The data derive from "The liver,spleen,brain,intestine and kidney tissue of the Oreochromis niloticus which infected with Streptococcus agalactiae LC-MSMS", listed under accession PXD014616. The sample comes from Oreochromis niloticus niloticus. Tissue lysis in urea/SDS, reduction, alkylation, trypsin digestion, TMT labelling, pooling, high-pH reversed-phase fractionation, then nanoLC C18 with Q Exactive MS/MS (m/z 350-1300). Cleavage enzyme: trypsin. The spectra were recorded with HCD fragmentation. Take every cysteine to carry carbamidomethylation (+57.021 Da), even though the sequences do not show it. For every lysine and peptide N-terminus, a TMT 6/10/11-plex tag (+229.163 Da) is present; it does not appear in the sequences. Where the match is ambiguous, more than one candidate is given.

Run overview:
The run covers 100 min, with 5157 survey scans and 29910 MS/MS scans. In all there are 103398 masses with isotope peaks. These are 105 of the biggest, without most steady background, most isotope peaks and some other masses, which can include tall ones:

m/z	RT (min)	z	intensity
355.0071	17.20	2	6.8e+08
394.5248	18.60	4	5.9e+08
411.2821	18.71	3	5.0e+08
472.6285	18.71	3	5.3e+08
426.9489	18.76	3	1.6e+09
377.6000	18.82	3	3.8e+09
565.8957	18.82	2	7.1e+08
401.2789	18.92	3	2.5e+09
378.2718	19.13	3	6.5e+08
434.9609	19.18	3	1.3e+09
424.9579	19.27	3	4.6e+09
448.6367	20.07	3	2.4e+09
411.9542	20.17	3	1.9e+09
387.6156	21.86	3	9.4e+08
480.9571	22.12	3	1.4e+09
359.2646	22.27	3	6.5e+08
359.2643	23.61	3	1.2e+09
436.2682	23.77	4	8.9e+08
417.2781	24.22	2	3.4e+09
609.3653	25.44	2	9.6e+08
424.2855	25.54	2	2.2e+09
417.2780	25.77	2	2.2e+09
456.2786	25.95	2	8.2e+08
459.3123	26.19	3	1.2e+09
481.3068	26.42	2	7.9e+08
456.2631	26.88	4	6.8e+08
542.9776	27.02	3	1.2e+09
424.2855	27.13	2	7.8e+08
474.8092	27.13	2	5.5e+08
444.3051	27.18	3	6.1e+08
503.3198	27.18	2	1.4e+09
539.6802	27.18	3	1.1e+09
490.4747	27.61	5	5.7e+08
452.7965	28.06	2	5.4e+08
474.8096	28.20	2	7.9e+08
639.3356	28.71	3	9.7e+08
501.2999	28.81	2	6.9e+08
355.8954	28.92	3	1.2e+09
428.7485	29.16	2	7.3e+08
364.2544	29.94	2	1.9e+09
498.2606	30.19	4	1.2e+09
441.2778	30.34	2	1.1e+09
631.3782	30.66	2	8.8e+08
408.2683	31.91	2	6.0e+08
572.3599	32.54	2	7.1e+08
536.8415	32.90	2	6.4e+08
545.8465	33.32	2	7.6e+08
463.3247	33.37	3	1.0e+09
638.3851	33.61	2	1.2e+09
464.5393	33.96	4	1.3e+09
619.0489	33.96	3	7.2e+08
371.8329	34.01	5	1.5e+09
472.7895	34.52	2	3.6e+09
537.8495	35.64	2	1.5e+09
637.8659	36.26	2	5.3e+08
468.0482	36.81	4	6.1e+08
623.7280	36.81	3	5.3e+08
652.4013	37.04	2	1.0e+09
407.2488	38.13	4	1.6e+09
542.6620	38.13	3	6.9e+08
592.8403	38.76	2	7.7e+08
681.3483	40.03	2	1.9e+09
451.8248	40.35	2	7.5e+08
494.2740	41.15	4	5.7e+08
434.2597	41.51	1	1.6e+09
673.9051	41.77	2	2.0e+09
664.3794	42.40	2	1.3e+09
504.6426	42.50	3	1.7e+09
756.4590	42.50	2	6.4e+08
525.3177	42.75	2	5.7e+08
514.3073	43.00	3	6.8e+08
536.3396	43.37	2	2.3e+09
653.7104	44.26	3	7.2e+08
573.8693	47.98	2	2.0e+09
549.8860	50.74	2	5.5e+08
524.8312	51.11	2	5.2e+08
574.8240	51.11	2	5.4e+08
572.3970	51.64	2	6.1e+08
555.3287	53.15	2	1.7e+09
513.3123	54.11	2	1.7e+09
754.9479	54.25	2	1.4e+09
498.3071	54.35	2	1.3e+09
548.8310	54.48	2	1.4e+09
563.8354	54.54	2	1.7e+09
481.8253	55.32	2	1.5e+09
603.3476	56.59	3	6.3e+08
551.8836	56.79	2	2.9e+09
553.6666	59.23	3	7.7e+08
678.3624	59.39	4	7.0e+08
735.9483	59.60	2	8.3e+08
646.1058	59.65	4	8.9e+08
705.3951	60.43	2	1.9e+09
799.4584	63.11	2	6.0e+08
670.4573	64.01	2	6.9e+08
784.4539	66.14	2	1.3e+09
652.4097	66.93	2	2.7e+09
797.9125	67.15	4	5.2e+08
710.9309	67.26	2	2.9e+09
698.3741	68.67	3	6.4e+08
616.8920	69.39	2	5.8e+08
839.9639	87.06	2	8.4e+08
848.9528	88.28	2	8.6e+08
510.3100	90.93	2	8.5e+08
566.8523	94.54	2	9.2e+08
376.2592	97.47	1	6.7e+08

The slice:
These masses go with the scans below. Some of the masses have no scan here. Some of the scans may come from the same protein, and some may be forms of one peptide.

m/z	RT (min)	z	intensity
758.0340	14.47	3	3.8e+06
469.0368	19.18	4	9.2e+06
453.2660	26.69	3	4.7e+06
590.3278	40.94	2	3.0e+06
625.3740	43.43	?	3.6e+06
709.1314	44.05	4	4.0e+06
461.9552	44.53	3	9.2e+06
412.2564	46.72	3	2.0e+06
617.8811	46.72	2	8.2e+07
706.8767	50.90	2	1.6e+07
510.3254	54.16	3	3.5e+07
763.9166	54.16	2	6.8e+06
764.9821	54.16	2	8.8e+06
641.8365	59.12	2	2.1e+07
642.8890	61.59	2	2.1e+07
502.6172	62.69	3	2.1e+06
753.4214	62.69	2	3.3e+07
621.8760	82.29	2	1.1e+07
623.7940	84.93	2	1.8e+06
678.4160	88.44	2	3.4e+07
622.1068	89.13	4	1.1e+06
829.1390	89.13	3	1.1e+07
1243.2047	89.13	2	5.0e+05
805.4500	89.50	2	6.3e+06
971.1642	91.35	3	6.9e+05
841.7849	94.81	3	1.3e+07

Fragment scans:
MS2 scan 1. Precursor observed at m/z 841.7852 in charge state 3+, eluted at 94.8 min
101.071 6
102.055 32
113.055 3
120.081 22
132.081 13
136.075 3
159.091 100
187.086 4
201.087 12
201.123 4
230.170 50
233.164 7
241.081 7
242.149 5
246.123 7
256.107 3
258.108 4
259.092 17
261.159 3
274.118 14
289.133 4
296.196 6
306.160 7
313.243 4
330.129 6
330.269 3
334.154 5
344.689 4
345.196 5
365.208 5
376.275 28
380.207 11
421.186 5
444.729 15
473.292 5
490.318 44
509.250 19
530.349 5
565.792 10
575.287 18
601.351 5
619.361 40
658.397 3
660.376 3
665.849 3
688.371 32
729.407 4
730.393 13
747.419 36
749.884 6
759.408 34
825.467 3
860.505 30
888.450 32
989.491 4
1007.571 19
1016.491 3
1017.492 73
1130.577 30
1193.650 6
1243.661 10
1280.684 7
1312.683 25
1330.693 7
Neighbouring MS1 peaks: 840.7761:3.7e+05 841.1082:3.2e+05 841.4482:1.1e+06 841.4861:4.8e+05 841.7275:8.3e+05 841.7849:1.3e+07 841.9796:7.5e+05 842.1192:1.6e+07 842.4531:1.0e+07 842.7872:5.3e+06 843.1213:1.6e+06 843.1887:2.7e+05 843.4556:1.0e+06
Peak annotations: {"376.275": "y1", "490.318": "y2", "619.361": "y3", "747.419": "y4", "860.505": "y5", "1007.571": "y6", "1193.650": "y7", "1280.684": "y8", "345.196": "b1", "575.287": "b3", "688.371": "b4", "759.408": "b5", "888.450": "b6", "1017.492": "b7", "1130.577": "b8", "1243.661": "b9", "1330.693": "b10", "473.292": "y2-NH3", "601.351": "y3-H2O", "729.407": "y4-H2O", "730.393": "y4-NH3", "365.208": "y4-H2O²⁺", "1312.683": "b10-H2O", "660.376": "a4", "201.087": "int(AE)", "201.123": "int(LS)", "233.164": "int(FL-CO)", "241.081": "int(EE-H2O)", "242.149": "int(LQ)", "246.123": "int(SW-CO)", "256.107": "int(SW-H2O)", "258.108": "int(QE)", "259.092": "int(EE)", "261.159": "int(FL)", "274.118": "int(SW)", "306.160": "int(WF-CO)", "330.129": "int(AEE)", "334.154": "int(WF)", "421.186": "int(SWF)", "101.071": "imm Q", "102.055": "imm E", "120.081": "imm F", "159.091": "imm W", "230.170": "intact tag"}
Top candidate: DTELAEELLSWFLQENK [almost certain]

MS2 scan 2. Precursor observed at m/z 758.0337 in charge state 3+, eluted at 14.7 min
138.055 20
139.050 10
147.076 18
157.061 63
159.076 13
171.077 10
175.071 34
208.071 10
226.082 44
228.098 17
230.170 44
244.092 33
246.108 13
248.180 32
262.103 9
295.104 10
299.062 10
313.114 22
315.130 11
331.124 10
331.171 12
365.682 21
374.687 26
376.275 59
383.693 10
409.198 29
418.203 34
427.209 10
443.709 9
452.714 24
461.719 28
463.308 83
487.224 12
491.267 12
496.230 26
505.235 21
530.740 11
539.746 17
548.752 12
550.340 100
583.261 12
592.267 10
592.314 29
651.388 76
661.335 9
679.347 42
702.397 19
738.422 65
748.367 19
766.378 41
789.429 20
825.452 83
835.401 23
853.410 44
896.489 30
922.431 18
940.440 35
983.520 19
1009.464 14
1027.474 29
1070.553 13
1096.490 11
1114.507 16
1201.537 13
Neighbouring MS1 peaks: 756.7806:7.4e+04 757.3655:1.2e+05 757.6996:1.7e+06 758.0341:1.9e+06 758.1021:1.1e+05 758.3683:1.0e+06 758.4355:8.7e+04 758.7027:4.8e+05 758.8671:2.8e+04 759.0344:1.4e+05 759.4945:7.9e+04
Peak annotations: {"376.275": "y1", "661.335": "b4", "748.367": "b5", "835.401": "b6", "922.431": "b7", "1009.464": "b8", "1096.490": "b9", "230.170": "intact tag"}
Top candidate: QESSSSSSSSNTPAASDGK [highly likely]

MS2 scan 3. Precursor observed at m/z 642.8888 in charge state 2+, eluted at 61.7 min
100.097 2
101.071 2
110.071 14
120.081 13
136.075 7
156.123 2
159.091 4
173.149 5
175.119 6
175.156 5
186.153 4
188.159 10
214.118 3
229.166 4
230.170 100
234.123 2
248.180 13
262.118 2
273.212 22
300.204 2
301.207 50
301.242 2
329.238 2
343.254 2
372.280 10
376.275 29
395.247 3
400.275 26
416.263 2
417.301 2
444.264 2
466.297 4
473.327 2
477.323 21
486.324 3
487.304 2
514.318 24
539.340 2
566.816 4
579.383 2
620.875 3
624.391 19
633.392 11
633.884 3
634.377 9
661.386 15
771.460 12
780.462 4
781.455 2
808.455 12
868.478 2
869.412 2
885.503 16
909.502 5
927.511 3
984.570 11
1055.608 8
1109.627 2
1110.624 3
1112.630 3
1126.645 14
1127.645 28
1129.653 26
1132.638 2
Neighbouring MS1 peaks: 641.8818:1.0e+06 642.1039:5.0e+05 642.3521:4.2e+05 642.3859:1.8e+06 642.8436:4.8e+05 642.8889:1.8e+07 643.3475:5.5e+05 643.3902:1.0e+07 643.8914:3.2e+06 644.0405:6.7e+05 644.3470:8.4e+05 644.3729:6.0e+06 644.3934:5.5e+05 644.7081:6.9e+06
Peak annotations: {"376.275": "y1", "477.323": "y2", "624.391": "y3", "771.460": "y4", "885.503": "y5", "984.570": "y6", "301.207": "b1", "400.275": "b2", "514.318": "b3", "661.386": "b4", "808.455": "b5", "909.502": "b6", "868.478": "y5-NH3", "273.212": "a1", "372.280": "a2", "486.324": "a3", "633.392": "a4", "780.462": "a5", "633.884": "prec-H2O²⁺", "634.377": "prec-NH3²⁺", "214.118": "int(VN)", "234.123": "int(NF-CO)", "262.118": "int(NF)", "120.081": "imm F", "230.170": "intact tag"}
Top candidate: AVNFFTK [almost certain]

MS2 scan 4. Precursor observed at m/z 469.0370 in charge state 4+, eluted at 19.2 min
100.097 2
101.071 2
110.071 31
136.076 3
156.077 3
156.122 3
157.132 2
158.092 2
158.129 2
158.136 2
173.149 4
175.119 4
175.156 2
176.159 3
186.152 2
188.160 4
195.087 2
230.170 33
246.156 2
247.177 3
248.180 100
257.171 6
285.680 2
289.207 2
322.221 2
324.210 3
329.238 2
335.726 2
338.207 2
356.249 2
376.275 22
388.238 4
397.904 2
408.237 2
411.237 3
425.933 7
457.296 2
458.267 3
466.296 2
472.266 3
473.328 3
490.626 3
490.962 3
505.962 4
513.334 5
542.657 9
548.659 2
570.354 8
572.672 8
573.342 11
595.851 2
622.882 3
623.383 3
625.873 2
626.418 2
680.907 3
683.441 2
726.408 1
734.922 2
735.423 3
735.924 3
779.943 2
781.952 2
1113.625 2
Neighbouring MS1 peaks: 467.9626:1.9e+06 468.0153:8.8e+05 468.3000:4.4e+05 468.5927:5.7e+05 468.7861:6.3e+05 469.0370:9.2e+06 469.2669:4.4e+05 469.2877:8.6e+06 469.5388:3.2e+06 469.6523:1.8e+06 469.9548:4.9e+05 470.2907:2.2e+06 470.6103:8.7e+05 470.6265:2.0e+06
Peak annotations: none
Top candidate: unidentified

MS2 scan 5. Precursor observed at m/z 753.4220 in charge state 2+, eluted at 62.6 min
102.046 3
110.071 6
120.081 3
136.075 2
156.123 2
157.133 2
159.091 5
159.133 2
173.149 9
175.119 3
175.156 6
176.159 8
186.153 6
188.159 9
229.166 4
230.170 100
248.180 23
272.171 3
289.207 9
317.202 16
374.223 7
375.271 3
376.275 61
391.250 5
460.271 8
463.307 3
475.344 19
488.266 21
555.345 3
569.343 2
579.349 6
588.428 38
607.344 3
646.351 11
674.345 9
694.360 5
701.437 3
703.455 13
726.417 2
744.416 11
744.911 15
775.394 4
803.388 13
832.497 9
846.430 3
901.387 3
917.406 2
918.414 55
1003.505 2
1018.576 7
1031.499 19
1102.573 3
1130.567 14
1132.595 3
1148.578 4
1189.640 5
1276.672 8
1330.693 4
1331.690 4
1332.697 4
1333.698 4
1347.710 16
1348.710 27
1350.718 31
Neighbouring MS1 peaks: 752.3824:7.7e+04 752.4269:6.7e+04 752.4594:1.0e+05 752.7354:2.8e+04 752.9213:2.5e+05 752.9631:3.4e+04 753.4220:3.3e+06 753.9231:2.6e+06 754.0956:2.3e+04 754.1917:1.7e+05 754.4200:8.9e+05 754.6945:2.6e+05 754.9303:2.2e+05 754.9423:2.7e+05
Peak annotations: {"376.275": "y1", "475.344": "y2", "588.428": "y3", "703.455": "y4", "832.497": "y5", "1018.576": "y6", "1189.640": "y8", "317.202": "b1", "374.223": "b2", "488.266": "b3", "674.345": "b4", "803.388": "b5", "918.414": "b6", "1031.499": "b7", "1130.567": "b8", "901.387": "b6-NH3", "289.207": "a1", "460.271": "a3", "646.351": "a4", "775.394": "a5", "1003.505": "a7", "1102.573": "a8", "744.416": "prec-H2O²⁺", "744.911": "prec-NH3²⁺", "159.091": "imm W", "230.170": "intact tag"}
Top candidate: SGNWEDLVK [almost certain]

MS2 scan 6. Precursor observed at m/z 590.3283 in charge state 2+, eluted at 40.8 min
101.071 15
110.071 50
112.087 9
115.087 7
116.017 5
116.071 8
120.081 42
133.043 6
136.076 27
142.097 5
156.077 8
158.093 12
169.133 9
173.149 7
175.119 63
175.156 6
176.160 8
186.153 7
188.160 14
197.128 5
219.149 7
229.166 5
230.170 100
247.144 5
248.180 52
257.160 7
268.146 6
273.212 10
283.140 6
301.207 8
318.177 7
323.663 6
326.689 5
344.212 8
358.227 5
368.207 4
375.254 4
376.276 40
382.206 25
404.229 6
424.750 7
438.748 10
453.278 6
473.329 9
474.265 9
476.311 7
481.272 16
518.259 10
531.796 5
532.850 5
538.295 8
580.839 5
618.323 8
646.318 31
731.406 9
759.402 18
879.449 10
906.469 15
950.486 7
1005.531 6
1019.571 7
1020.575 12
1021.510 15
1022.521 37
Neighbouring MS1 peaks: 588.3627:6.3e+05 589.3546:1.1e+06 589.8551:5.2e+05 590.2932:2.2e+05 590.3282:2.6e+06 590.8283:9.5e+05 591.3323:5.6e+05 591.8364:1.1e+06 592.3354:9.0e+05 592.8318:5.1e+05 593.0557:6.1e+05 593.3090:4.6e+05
Peak annotations: {"175.119": "y1", "879.449": "y7", "301.207": "b1", "358.227": "b2", "518.259": "b3", "646.318": "b4", "759.402": "b5", "906.469": "b6", "1005.531": "b7", "158.093": "y1-NH3", "257.160": "y2-NH3", "404.229": "y3-NH3", "273.212": "a1", "618.323": "a4", "731.406": "a5", "101.071": "imm Q", "112.087": "imm R-NH3", "120.081": "imm F", "133.043": "imm C(cam)", "230.170": "intact tag"}
Top candidate: AGCQIFVR [almost certain]

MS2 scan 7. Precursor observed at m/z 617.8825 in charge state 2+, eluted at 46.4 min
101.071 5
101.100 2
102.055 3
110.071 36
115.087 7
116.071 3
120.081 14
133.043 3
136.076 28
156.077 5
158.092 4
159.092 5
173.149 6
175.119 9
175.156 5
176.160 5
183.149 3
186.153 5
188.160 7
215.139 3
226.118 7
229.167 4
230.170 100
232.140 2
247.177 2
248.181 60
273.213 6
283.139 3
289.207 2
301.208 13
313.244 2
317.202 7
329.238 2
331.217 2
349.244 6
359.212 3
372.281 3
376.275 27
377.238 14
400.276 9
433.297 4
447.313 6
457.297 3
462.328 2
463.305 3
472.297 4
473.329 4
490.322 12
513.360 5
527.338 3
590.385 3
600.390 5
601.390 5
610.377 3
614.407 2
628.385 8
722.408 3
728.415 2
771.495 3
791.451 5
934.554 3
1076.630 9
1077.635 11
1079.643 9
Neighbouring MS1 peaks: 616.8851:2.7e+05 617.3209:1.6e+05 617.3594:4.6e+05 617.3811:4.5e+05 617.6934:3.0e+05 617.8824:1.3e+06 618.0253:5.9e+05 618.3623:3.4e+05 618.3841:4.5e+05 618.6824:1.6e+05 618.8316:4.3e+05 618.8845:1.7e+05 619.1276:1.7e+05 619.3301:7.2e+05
Peak annotations: {"376.275": "y1", "490.322": "y2", "722.408": "y4", "934.554": "y6", "301.208": "b1", "400.276": "b2", "513.360": "b3", "614.407": "b4", "273.213": "a1", "372.281": "a2", "230.170": "intact tag"}
Top candidate: AVLTMNK [almost certain]

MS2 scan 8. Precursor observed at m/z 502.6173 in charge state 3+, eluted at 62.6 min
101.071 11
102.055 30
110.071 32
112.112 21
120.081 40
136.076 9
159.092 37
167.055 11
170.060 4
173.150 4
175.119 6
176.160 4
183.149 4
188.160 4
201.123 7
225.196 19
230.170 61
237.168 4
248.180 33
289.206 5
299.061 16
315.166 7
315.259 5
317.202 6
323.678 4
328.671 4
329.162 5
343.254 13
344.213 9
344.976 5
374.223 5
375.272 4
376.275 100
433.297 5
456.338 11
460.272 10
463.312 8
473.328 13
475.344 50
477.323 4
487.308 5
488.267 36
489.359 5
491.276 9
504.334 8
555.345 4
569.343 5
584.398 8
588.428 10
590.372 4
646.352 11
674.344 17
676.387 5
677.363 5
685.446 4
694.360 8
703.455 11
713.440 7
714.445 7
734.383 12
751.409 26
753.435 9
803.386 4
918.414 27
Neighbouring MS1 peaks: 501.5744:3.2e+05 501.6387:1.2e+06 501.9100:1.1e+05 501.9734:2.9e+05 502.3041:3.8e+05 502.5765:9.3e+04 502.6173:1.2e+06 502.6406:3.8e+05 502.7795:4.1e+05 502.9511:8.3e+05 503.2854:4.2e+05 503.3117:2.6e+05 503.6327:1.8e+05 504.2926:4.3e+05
Same neutral mass as scan 5, in a different charge state and at about the same time. Recurring here: scan 5's b3, b4, b5, b6, y1, y2, y3 and y4.
Peak annotations: {"376.275": "y1", "475.344": "y2", "588.428": "y3", "703.455": "y4", "317.202": "b1", "374.223": "b2", "488.267": "b3", "674.344": "b4", "803.386": "b5", "918.414": "b6", "685.446": "y4-H2O", "289.206": "a1", "460.272": "a3", "646.352": "a4", "102.055": "imm E", "159.092": "imm W", "230.170": "intact tag"}
Top candidate: SGNWEDLVK [almost certain]

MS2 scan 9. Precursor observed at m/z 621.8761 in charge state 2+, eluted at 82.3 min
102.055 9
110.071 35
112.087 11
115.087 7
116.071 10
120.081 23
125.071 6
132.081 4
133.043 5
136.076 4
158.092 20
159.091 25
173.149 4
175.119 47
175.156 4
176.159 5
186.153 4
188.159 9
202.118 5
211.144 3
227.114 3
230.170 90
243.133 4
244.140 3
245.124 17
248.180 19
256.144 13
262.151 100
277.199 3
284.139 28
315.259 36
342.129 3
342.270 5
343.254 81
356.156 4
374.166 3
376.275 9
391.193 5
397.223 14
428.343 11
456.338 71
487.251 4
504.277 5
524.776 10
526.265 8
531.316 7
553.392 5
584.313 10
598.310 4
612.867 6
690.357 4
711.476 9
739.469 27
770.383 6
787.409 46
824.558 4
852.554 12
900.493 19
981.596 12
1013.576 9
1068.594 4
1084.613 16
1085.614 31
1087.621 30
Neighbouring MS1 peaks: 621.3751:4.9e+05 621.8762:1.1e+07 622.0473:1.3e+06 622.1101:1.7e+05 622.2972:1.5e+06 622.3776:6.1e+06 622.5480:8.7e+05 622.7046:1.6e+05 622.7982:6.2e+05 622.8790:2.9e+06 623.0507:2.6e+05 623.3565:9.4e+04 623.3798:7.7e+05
Peak annotations: {"175.119": "y1", "262.151": "y2", "391.193": "y3", "504.277": "y4", "690.357": "y5", "787.409": "y6", "900.493": "y7", "343.254": "b1", "456.338": "b2", "553.392": "b3", "739.469": "b4", "852.554": "b5", "981.596": "b6", "158.092": "y1-NH3", "244.140": "y2-H2O", "245.124": "y2-NH3", "374.166": "y3-NH3", "487.251": "y4-NH3", "770.383": "y6-NH3", "315.259": "a1", "428.343": "a2", "711.476": "a4", "824.558": "a5", "612.867": "prec-H2O²⁺", "211.144": "int(LP)", "243.133": "int(LE)", "256.144": "int(PW-CO)", "284.139": "int(PW)", "397.223": "int(LPW)", "526.265": "int(PWLE)", "102.055": "imm E", "112.087": "imm R-NH3", "159.091": "imm W", "230.170": "intact tag"}
Top candidate: LLPWLESR [almost certain]

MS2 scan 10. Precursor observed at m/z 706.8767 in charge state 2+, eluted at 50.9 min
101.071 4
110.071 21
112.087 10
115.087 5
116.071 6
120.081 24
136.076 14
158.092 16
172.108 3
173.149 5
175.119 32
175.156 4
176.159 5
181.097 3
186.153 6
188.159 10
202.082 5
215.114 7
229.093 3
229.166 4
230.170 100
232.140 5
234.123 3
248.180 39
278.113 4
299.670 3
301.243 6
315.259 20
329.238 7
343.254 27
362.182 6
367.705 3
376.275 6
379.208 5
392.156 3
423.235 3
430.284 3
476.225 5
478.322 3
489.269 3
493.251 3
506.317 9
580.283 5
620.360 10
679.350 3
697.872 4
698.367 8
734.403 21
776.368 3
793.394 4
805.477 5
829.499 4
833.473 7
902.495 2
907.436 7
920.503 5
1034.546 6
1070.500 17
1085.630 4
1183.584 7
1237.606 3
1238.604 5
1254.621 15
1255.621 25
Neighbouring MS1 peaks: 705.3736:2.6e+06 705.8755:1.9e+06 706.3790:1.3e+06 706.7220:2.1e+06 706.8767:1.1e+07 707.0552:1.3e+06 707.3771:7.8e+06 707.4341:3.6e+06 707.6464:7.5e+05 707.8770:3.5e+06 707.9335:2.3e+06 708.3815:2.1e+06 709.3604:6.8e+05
Peak annotations: {"175.119": "y1", "232.140": "y2", "379.208": "y3", "493.251": "y4", "580.283": "y5", "679.350": "y6", "793.394": "y7", "907.436": "y8", "1070.500": "y9", "343.254": "b1", "506.317": "b2", "620.360": "b3", "734.403": "b4", "833.473": "b5", "920.503": "b6", "1034.546": "b7", "158.092": "y1-NH3", "215.114": "y2-NH3", "362.182": "y3-NH3", "476.225": "y4-NH3", "776.368": "y7-NH3", "902.495": "b6-H2O", "315.259": "a1", "478.322": "a2", "805.477": "a5", "697.872": "prec-H2O²⁺", "698.367": "prec-NH3²⁺", "202.082": "int(SN)", "229.093": "int(NN)", "278.113": "int(YN)", "392.156": "int(YNN)", "112.087": "imm R-NH3", "120.081": "imm F", "136.076": "imm Y", "230.170": "intact tag"}
Top candidate: LYNNVSNFGR [almost certain]

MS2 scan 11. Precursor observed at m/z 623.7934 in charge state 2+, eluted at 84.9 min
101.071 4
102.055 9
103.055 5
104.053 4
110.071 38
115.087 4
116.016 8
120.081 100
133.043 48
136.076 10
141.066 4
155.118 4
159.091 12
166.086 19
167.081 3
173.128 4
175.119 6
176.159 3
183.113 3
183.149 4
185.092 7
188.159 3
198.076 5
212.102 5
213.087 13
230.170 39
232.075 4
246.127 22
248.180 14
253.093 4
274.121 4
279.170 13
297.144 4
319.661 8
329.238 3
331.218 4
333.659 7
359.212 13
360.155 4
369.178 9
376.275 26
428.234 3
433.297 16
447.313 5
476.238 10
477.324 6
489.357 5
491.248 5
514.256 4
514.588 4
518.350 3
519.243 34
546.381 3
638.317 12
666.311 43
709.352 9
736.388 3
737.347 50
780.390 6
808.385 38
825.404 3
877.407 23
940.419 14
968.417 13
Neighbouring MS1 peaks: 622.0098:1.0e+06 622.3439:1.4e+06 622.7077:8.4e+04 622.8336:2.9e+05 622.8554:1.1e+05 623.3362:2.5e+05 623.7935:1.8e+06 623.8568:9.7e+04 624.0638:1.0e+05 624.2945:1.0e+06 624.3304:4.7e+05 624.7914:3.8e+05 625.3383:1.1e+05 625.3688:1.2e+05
Peak annotations: {"166.086": "y1", "279.170": "y2", "359.212": "b1", "519.243": "b2", "666.311": "b3", "737.347": "b4", "808.385": "b5", "968.417": "b6", "331.218": "a1", "491.248": "a2", "638.317": "a3", "709.352": "a4", "780.390": "a5", "940.419": "a6", "232.075": "int(AC)", "246.127": "int(CL-CO)", "274.121": "int(CL)", "102.055": "imm E", "120.081": "imm F", "133.043": "imm C(cam)", "230.170": "intact tag"}
Top candidate: ECFAACLF [almost certain]

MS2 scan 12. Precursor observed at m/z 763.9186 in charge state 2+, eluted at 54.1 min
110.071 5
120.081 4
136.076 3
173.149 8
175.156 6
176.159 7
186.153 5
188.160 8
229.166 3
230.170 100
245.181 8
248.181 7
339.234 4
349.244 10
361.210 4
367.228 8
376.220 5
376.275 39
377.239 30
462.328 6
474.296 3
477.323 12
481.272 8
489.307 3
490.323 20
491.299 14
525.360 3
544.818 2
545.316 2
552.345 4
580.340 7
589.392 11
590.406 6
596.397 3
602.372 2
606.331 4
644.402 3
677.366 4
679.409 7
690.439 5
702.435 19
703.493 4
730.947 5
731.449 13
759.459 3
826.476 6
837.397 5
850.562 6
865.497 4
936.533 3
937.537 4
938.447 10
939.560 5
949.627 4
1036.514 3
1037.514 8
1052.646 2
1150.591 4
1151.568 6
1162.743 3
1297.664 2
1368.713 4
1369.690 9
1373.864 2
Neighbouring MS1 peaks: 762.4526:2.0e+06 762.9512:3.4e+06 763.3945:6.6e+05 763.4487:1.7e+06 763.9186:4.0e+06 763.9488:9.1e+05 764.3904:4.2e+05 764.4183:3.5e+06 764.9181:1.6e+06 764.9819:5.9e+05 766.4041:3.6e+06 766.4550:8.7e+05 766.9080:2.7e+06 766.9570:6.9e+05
Peak annotations: {"376.275": "y1", "491.299": "y2", "606.331": "y3", "677.366": "y4", "837.397": "y5", "938.447": "y6", "1037.514": "y7", "1150.591": "y8", "377.239": "b1", "490.323": "b2", "589.392": "b3", "690.439": "b4", "1151.568": "b8", "349.244": "a1", "462.328": "a2", "120.081": "imm F", "230.170": "intact tag"}
Top candidate: FIVTCADDK [almost certain]

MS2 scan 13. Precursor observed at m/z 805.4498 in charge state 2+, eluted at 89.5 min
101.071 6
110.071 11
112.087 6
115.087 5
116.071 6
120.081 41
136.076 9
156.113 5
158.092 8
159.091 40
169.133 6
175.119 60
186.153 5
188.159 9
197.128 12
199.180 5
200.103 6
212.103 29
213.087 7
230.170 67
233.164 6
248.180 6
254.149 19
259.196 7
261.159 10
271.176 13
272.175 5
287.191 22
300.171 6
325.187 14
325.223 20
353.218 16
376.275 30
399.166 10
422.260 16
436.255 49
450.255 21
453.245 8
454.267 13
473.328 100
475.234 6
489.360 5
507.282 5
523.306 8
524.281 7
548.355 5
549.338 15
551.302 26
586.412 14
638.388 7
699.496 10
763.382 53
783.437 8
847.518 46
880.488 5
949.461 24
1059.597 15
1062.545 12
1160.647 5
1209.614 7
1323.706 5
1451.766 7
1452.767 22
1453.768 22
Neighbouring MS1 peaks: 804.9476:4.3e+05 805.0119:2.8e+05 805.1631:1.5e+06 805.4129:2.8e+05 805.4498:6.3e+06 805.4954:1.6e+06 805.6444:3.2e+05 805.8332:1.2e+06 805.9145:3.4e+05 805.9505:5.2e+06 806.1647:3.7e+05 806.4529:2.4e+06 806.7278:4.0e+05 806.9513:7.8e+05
Peak annotations: {"175.119": "y1", "548.355": "y4", "847.518": "y6", "1059.597": "y8", "1160.647": "y9", "1323.706": "y10", "287.191": "b1", "450.255": "b2", "551.302": "b3", "763.382": "b5", "949.461": "b6", "1062.545": "b7", "1209.614": "b8", "158.092": "y1-NH3", "271.176": "y2-NH3", "259.196": "a1", "422.260": "a2", "523.306": "a3", "213.087": "int(PD)", "233.164": "int(IF-CO)", "261.159": "int(IF)", "272.175": "int(WI-CO)", "300.171": "int(WI)", "399.166": "int(PDW)", "112.087": "imm R-NH3", "120.081": "imm F", "136.076": "imm Y", "159.091": "imm W", "230.170": "intact tag"}
Top candidate: GYTPDWIFLLR [almost certain]

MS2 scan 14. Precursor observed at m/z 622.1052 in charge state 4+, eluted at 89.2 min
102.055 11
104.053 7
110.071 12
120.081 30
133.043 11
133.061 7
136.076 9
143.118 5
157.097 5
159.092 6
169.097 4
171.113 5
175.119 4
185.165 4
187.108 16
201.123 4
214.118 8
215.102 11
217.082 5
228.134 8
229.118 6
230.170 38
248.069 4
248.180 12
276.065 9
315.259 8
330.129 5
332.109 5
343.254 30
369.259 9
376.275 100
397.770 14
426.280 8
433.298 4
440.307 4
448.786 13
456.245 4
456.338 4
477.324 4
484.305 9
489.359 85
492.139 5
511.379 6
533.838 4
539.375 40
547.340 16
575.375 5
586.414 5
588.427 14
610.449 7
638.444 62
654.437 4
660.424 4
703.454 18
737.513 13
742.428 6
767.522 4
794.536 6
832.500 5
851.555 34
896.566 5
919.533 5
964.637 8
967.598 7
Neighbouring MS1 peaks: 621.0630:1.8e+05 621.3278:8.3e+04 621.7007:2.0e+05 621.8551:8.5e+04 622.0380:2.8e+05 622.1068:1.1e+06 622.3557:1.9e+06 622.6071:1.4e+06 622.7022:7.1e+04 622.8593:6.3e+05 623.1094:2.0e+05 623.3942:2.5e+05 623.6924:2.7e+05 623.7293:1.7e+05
Peak annotations: {"376.275": "y1", "489.359": "y2", "588.427": "y3", "703.454": "y4", "832.500": "y5", "919.533": "y6", "343.254": "b1", "440.307": "b2", "539.375": "b3", "638.444": "b4", "737.513": "b5", "794.536": "b6", "851.555": "b7", "964.637": "b8", "315.259": "a1", "511.379": "a3", "610.449": "a4", "143.118": "int(GL-CO)", "157.097": "int(VG)", "171.113": "int(GL)", "187.108": "int(DV-CO)", "201.123": "int(LD-CO)", "214.118": "int(VGG)", "215.102": "int(DV)", "217.082": "int(SE)", "228.134": "int(GGL)", "229.118": "int(LD)", "248.069": "int(CS)", "276.065": "int(DC)", "330.129": "int(DVD)", "332.109": "int(SED)", "492.139": "int(DCSE)", "102.055": "imm E", "133.043": "imm C(cam)", "230.170": "intact tag"}
Top candidate: LPVVVGGLLDVDCSEDVIK [almost certain]

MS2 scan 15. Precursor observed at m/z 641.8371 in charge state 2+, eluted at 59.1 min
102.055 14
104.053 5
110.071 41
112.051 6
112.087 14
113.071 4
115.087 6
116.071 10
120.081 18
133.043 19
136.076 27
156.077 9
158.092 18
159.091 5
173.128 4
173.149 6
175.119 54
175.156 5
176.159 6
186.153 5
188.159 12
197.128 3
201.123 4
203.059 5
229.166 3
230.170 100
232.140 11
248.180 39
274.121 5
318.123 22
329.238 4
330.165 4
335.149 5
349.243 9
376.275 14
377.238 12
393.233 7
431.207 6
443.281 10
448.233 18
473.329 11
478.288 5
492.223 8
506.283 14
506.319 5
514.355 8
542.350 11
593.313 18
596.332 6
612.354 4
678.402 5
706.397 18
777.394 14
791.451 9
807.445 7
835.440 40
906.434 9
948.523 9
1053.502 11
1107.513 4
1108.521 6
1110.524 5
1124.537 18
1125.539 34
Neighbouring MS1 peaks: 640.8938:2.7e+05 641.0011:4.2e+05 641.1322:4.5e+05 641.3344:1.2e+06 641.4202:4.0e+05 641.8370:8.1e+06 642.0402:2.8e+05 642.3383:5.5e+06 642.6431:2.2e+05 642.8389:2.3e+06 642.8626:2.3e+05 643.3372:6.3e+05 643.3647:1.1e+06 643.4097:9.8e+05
Peak annotations: {"175.119": "y1", "335.149": "y2", "448.233": "y3", "777.394": "y6", "906.434": "y7", "377.238": "b1", "506.283": "b2", "593.313": "b3", "706.397": "b4", "835.440": "b5", "948.523": "b6", "158.092": "y1-NH3", "318.123": "y2-NH3", "431.207": "y3-NH3", "349.243": "a1", "478.288": "a2", "678.402": "a4", "807.445": "a5", "330.165": "int(ESL)", "102.055": "imm E", "112.087": "imm R-NH3", "120.081": "imm F", "133.043": "imm C(cam)", "230.170": "intact tag"}
Top candidate: FESLELCR [almost certain]

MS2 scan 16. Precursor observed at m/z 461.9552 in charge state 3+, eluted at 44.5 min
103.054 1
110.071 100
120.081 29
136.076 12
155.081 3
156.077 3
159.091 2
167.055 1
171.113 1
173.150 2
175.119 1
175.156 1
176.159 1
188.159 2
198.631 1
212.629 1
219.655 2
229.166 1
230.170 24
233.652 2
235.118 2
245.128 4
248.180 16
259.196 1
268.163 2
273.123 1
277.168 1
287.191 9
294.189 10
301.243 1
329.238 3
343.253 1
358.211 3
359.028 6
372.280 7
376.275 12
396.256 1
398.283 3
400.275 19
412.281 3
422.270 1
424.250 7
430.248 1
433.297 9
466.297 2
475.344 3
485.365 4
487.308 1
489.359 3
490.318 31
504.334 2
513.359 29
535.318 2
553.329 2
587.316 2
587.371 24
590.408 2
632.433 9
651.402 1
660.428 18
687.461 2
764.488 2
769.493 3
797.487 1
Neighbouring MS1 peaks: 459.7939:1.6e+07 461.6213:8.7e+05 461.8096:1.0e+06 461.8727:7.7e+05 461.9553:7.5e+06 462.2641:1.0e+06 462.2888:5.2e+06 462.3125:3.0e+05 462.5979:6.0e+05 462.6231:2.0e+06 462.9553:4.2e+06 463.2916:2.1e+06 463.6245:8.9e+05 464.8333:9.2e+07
Peak annotations: {"376.275": "y1", "433.297": "y2", "490.318": "y3", "587.371": "y4", "294.189": "y4²⁺", "287.191": "b1", "400.275": "b2", "513.359": "b3", "660.428": "b4", "797.487": "b5", "259.196": "a1", "372.280": "a2", "485.365": "a3", "632.433": "a4", "769.493": "a5", "155.081": "int(PG)", "235.118": "int(HP)", "110.071": "imm H", "120.081": "imm F", "230.170": "intact tag"}
Top candidate: GILFHPGGK [almost certain]

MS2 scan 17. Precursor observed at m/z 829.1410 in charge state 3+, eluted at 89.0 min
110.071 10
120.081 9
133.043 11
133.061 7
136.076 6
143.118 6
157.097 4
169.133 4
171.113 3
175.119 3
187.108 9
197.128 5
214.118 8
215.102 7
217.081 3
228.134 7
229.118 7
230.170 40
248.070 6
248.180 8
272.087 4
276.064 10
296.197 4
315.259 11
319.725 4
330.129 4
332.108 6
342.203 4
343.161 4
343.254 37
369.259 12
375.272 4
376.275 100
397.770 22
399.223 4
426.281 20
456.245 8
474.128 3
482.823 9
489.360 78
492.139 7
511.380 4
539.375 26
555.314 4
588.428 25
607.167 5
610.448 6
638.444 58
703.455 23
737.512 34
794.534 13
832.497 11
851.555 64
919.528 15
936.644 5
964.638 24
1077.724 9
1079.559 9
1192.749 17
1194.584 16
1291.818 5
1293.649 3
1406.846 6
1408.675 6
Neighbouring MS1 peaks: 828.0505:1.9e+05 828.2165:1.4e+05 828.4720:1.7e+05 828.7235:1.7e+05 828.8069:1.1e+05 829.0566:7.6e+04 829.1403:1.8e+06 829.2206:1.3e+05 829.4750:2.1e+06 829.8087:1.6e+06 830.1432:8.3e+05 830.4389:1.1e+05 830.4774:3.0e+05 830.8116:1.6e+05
Same neutral mass as scan 14, in a different charge state and at about the same time. The peaks in common include that scan's b7, b8, y1, y2, y3, y4, y5 and y6.
Peak annotations: {"376.275": "y1", "489.360": "y2", "588.428": "y3", "703.455": "y4", "832.497": "y5", "919.528": "y6", "1079.559": "y7", "1194.584": "y8", "1293.649": "y9", "1408.675": "y10", "343.254": "b1", "539.375": "b3", "638.444": "b4", "737.512": "b5", "794.534": "b6", "851.555": "b7", "964.638": "b8", "1077.724": "b9", "1192.749": "b10", "1291.818": "b11", "1406.846": "b12", "315.259": "a1", "511.380": "a3", "610.448": "a4", "936.644": "a8", "143.118": "int(GL-CO)", "157.097": "int(VG)", "169.133": "int(PV-CO)", "171.113": "int(GL)", "187.108": "int(DV-CO)", "197.128": "int(PV)", "214.118": "int(VGG)", "215.102": "int(DV)", "217.081": "int(SE)", "228.134": "int(GGL)", "229.118": "int(LD)", "248.070": "int(CS)", "276.064": "int(DC)", "296.197": "int(PVV)", "330.129": "int(DVD)", "332.108": "int(SED)", "342.203": "int(LLD)", "399.223": "int(GLLD)", "492.139": "int(DCSE)", "133.043": "imm C(cam)", "230.170": "intact tag"}
Top candidate: LPVVVGGLLDVDCSEDVIK [almost certain]

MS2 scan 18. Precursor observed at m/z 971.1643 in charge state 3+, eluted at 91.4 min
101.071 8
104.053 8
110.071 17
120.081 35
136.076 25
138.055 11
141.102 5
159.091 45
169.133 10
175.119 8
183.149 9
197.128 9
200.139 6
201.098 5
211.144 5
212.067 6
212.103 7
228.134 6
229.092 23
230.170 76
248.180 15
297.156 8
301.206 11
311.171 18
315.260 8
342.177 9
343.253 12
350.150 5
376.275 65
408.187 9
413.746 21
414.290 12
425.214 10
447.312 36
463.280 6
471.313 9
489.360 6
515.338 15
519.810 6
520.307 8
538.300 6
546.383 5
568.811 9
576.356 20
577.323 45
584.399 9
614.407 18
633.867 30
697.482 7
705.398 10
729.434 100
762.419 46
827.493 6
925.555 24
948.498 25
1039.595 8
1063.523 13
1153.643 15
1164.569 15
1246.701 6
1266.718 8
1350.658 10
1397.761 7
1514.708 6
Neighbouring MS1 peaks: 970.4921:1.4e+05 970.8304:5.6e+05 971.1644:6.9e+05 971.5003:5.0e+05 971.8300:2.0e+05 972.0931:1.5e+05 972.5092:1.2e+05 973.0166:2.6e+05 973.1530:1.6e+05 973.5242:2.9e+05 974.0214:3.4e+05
Peak annotations: {"376.275": "y1", "447.312": "y2", "576.356": "y3", "705.398": "y4", "762.419": "y5", "948.498": "y6", "1063.523": "y7", "1164.569": "y8", "1350.658": "y9", "301.206": "b1", "414.290": "b2", "515.338": "b3", "614.407": "b4", "729.434": "b5", "925.555": "b7", "1039.595": "b8", "1153.643": "b9", "1266.718": "b10", "1397.761": "b11", "169.133": "int(PV-CO)", "197.128": "int(PV)", "200.139": "int(NL-CO)", "201.098": "int(NN-CO)", "228.134": "int(NL)", "229.092": "int(NN)", "311.171": "int(PVN)", "342.177": "int(NNL)", "350.150": "int(YW)", "425.214": "int(PVNN)", "538.300": "int(PVNNL)", "104.053": "imm M", "136.076": "imm Y", "159.091": "imm W", "230.170": "intact tag"}
Top candidate: AITVDPVNNLMYWTDWGEEAK with an M+1 precursor [almost certain]

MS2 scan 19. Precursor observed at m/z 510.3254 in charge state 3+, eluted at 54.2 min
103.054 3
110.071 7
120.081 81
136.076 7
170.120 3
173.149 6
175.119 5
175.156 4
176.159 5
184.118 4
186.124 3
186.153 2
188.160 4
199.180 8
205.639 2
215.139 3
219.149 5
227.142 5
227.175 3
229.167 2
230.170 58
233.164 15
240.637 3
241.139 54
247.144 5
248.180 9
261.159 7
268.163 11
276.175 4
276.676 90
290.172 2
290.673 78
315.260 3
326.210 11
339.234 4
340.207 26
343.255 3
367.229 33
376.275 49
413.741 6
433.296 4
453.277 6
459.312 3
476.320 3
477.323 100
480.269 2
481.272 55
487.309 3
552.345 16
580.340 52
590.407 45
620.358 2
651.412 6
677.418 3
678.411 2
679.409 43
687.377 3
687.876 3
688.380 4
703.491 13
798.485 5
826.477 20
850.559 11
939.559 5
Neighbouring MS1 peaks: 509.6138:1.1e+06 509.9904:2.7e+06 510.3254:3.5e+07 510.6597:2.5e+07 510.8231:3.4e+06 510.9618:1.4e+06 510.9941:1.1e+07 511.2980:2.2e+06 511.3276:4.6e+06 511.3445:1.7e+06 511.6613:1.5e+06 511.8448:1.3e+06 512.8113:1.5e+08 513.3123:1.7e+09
Peak annotations: {"376.275": "y1", "477.323": "y2", "590.407": "y3", "703.491": "y4", "850.559": "y5", "367.229": "b1", "184.118": "b1²⁺", "481.272": "b2", "241.139": "b2²⁺", "580.340": "b3", "290.673": "b3²⁺", "679.409": "b4", "340.207": "b4²⁺", "826.477": "b5", "413.741": "b5²⁺", "939.559": "b6", "459.312": "y2-H2O", "339.234": "a1", "453.277": "a2", "552.345": "a3", "651.412": "a4", "798.485": "a5", "199.180": "int(LI-CO)", "215.139": "int(IT)", "219.149": "int(VF-CO)", "227.175": "int(LI)", "233.164": "int(FL-CO)", "247.144": "int(VF)", "261.159": "int(FL)", "110.071": "imm H", "120.081": "imm F", "230.170": "intact tag"}
Top candidate: HNVVFLITK [almost certain]

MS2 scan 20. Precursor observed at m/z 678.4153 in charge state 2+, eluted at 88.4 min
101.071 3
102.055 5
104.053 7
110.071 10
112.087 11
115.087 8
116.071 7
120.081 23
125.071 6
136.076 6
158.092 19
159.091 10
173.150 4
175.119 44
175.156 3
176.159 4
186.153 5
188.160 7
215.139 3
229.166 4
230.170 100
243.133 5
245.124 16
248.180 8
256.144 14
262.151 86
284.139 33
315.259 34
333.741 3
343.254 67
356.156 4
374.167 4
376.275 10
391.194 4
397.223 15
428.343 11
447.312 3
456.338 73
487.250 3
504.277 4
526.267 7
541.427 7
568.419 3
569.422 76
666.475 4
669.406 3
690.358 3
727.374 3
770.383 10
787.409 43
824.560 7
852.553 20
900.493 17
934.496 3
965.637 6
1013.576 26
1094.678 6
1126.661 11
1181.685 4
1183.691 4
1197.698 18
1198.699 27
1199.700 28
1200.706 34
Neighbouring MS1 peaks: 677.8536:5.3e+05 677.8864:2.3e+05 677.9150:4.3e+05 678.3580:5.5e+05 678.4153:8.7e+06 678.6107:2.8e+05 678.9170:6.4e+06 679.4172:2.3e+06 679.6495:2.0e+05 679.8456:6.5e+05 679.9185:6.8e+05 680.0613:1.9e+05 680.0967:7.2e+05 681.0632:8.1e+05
Relative to scan 9, the neutral mass is about 113.08 Da heavier. Shared peaks include scan 9's b2, y1, y2, y3, y4, y5, y6 and y7. Shifted by that mass: that scan's b3 to 666.475 (b4 here), b4 to 852.553 (b5 here), b5 to 965.637 (b6 here), b6 to 1094.678 (b7 here).
Peak annotations: {"175.119": "y1", "262.151": "y2", "391.194": "y3", "504.277": "y4", "690.358": "y5", "787.409": "y6", "900.493": "y7", "1013.576": "y8", "343.254": "b1", "456.338": "b2", "569.422": "b3", "666.475": "b4", "852.553": "b5", "965.637": "b6", "1094.678": "b7", "158.092": "y1-NH3", "245.124": "y2-NH3", "374.167": "y3-NH3", "487.250": "y4-NH3", "770.383": "y6-NH3", "315.259": "a1", "428.343": "a2", "541.427": "a3", "824.560": "a5", "669.406": "prec-H2O²⁺", "215.139": "int(LE-CO)", "243.133": "int(LE)", "256.144": "int(PW-CO)", "284.139": "int(PW)", "397.223": "int(LPW)", "526.267": "int(PWLE)", "102.055": "imm E", "112.087": "imm R-NH3", "159.091": "imm W", "230.170": "intact tag"}
Top candidate: LLLPWLESR [almost certain]

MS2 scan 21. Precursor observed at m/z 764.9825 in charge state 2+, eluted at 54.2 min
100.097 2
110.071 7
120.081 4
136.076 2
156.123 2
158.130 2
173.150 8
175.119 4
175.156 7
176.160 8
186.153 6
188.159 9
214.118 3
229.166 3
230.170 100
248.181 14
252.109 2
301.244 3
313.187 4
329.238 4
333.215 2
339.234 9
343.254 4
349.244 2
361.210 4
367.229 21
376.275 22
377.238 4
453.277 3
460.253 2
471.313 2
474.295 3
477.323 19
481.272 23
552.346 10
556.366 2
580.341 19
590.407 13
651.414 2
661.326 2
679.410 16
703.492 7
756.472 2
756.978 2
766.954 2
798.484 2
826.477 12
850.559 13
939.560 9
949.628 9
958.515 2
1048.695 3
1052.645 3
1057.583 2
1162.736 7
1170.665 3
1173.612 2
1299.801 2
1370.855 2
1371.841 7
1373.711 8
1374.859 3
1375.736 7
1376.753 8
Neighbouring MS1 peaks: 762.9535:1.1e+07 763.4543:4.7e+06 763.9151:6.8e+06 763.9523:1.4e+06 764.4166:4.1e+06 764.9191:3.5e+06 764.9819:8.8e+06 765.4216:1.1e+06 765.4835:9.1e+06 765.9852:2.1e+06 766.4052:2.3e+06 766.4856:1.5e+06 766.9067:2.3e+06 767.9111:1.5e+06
The same neutral mass as scan 19, in a different charge state and at about the same time. The peaks in common include scan 19's b4, b5, b6, y1, y2, y3, y4 and y5.
Peak annotations: {"376.275": "y1", "477.323": "y2", "590.407": "y3", "703.492": "y4", "850.559": "y5", "949.628": "y6", "1048.695": "y7", "1162.736": "y8", "367.229": "b1", "481.272": "b2", "580.341": "b3", "679.410": "b4", "826.477": "b5", "939.560": "b6", "1052.645": "b7", "339.234": "a1", "453.277": "a2", "552.346": "a3", "651.414": "a4", "798.484": "a5", "756.472": "prec-NH3²⁺", "214.118": "int(NV)", "313.187": "int(NVV)", "460.253": "int(NVVF)", "110.071": "imm H", "120.081": "imm F", "230.170": "intact tag", "756.978": "prec-NH3²⁺ M+1"}
Top candidate: HNVVFLITK [almost certain]

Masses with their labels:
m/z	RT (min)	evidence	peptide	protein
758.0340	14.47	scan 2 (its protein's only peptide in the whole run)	QESSSSSSSSNTPAASDGK	lpxn (rests on one peptide)
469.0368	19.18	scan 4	not assigned	-
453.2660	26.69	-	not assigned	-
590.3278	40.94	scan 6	AGCQIFVR	MYEF2
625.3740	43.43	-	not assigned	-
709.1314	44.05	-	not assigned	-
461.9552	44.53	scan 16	GILFHPGGK	PAFAH1B1
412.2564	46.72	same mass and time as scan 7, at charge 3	AVLTMNK	MYEF2
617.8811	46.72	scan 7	AVLTMNK	MYEF2
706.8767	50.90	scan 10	LYNNVSNFGR	cltca
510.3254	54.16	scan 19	HNVVFLITK	cltca
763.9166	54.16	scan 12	FIVTCADDK	PAFAH1B1
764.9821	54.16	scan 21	HNVVFLITK	cltca
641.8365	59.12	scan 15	FESLELCR	cltca
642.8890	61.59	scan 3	AVNFFTK	cltca
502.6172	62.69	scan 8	SGNWEDLVK	cltca
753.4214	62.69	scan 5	SGNWEDLVK	cltca
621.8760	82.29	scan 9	LLPWLESR	cltca
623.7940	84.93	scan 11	ECFAACLF	cltca
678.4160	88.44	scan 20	LLLPWLESR	cltca
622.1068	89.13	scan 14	LPVVVGGLLDVDCSEDVIK	cltca
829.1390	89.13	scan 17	LPVVVGGLLDVDCSEDVIK	cltca
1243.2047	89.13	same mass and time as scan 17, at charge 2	LPVVVGGLLDVDCSEDVIK	cltca
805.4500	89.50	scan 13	GYTPDWIFLLR	cltca
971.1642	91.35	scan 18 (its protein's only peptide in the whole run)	AITVDPVNNLMYWTDWGEEAK with an M+1 precursor	ldlrb (rests on one peptide)
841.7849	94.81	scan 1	DTELAEELLSWFLQENK	cltca

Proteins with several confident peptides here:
- Scans 1, 3, 5, 8, 9, 10, 11, 13, 14, 15, 17, 19, 20 and 21: 11 peptides of Clathrin heavy chain (cltca, A0A669DRM3). These scans cover residues 271-279, 431-438, 510-520, 813-831, 858-866, 1148-1156, 1218-1227, 1436-1442, 1547-1563 and 1565-1572 of its 1686 residues.
- Scans 6 and 7: 2 peptides of Myelin expression factor 2 (MYEF2, A0A669C2W9). These scans cover residues 124-130 and 433-440 of its 512 residues.
- Scans 12 and 16: 2 peptides of Lissencephaly-1 homolog (PAFAH1B1, I3JN04). These scans cover residues 359-376 of its 426 residues.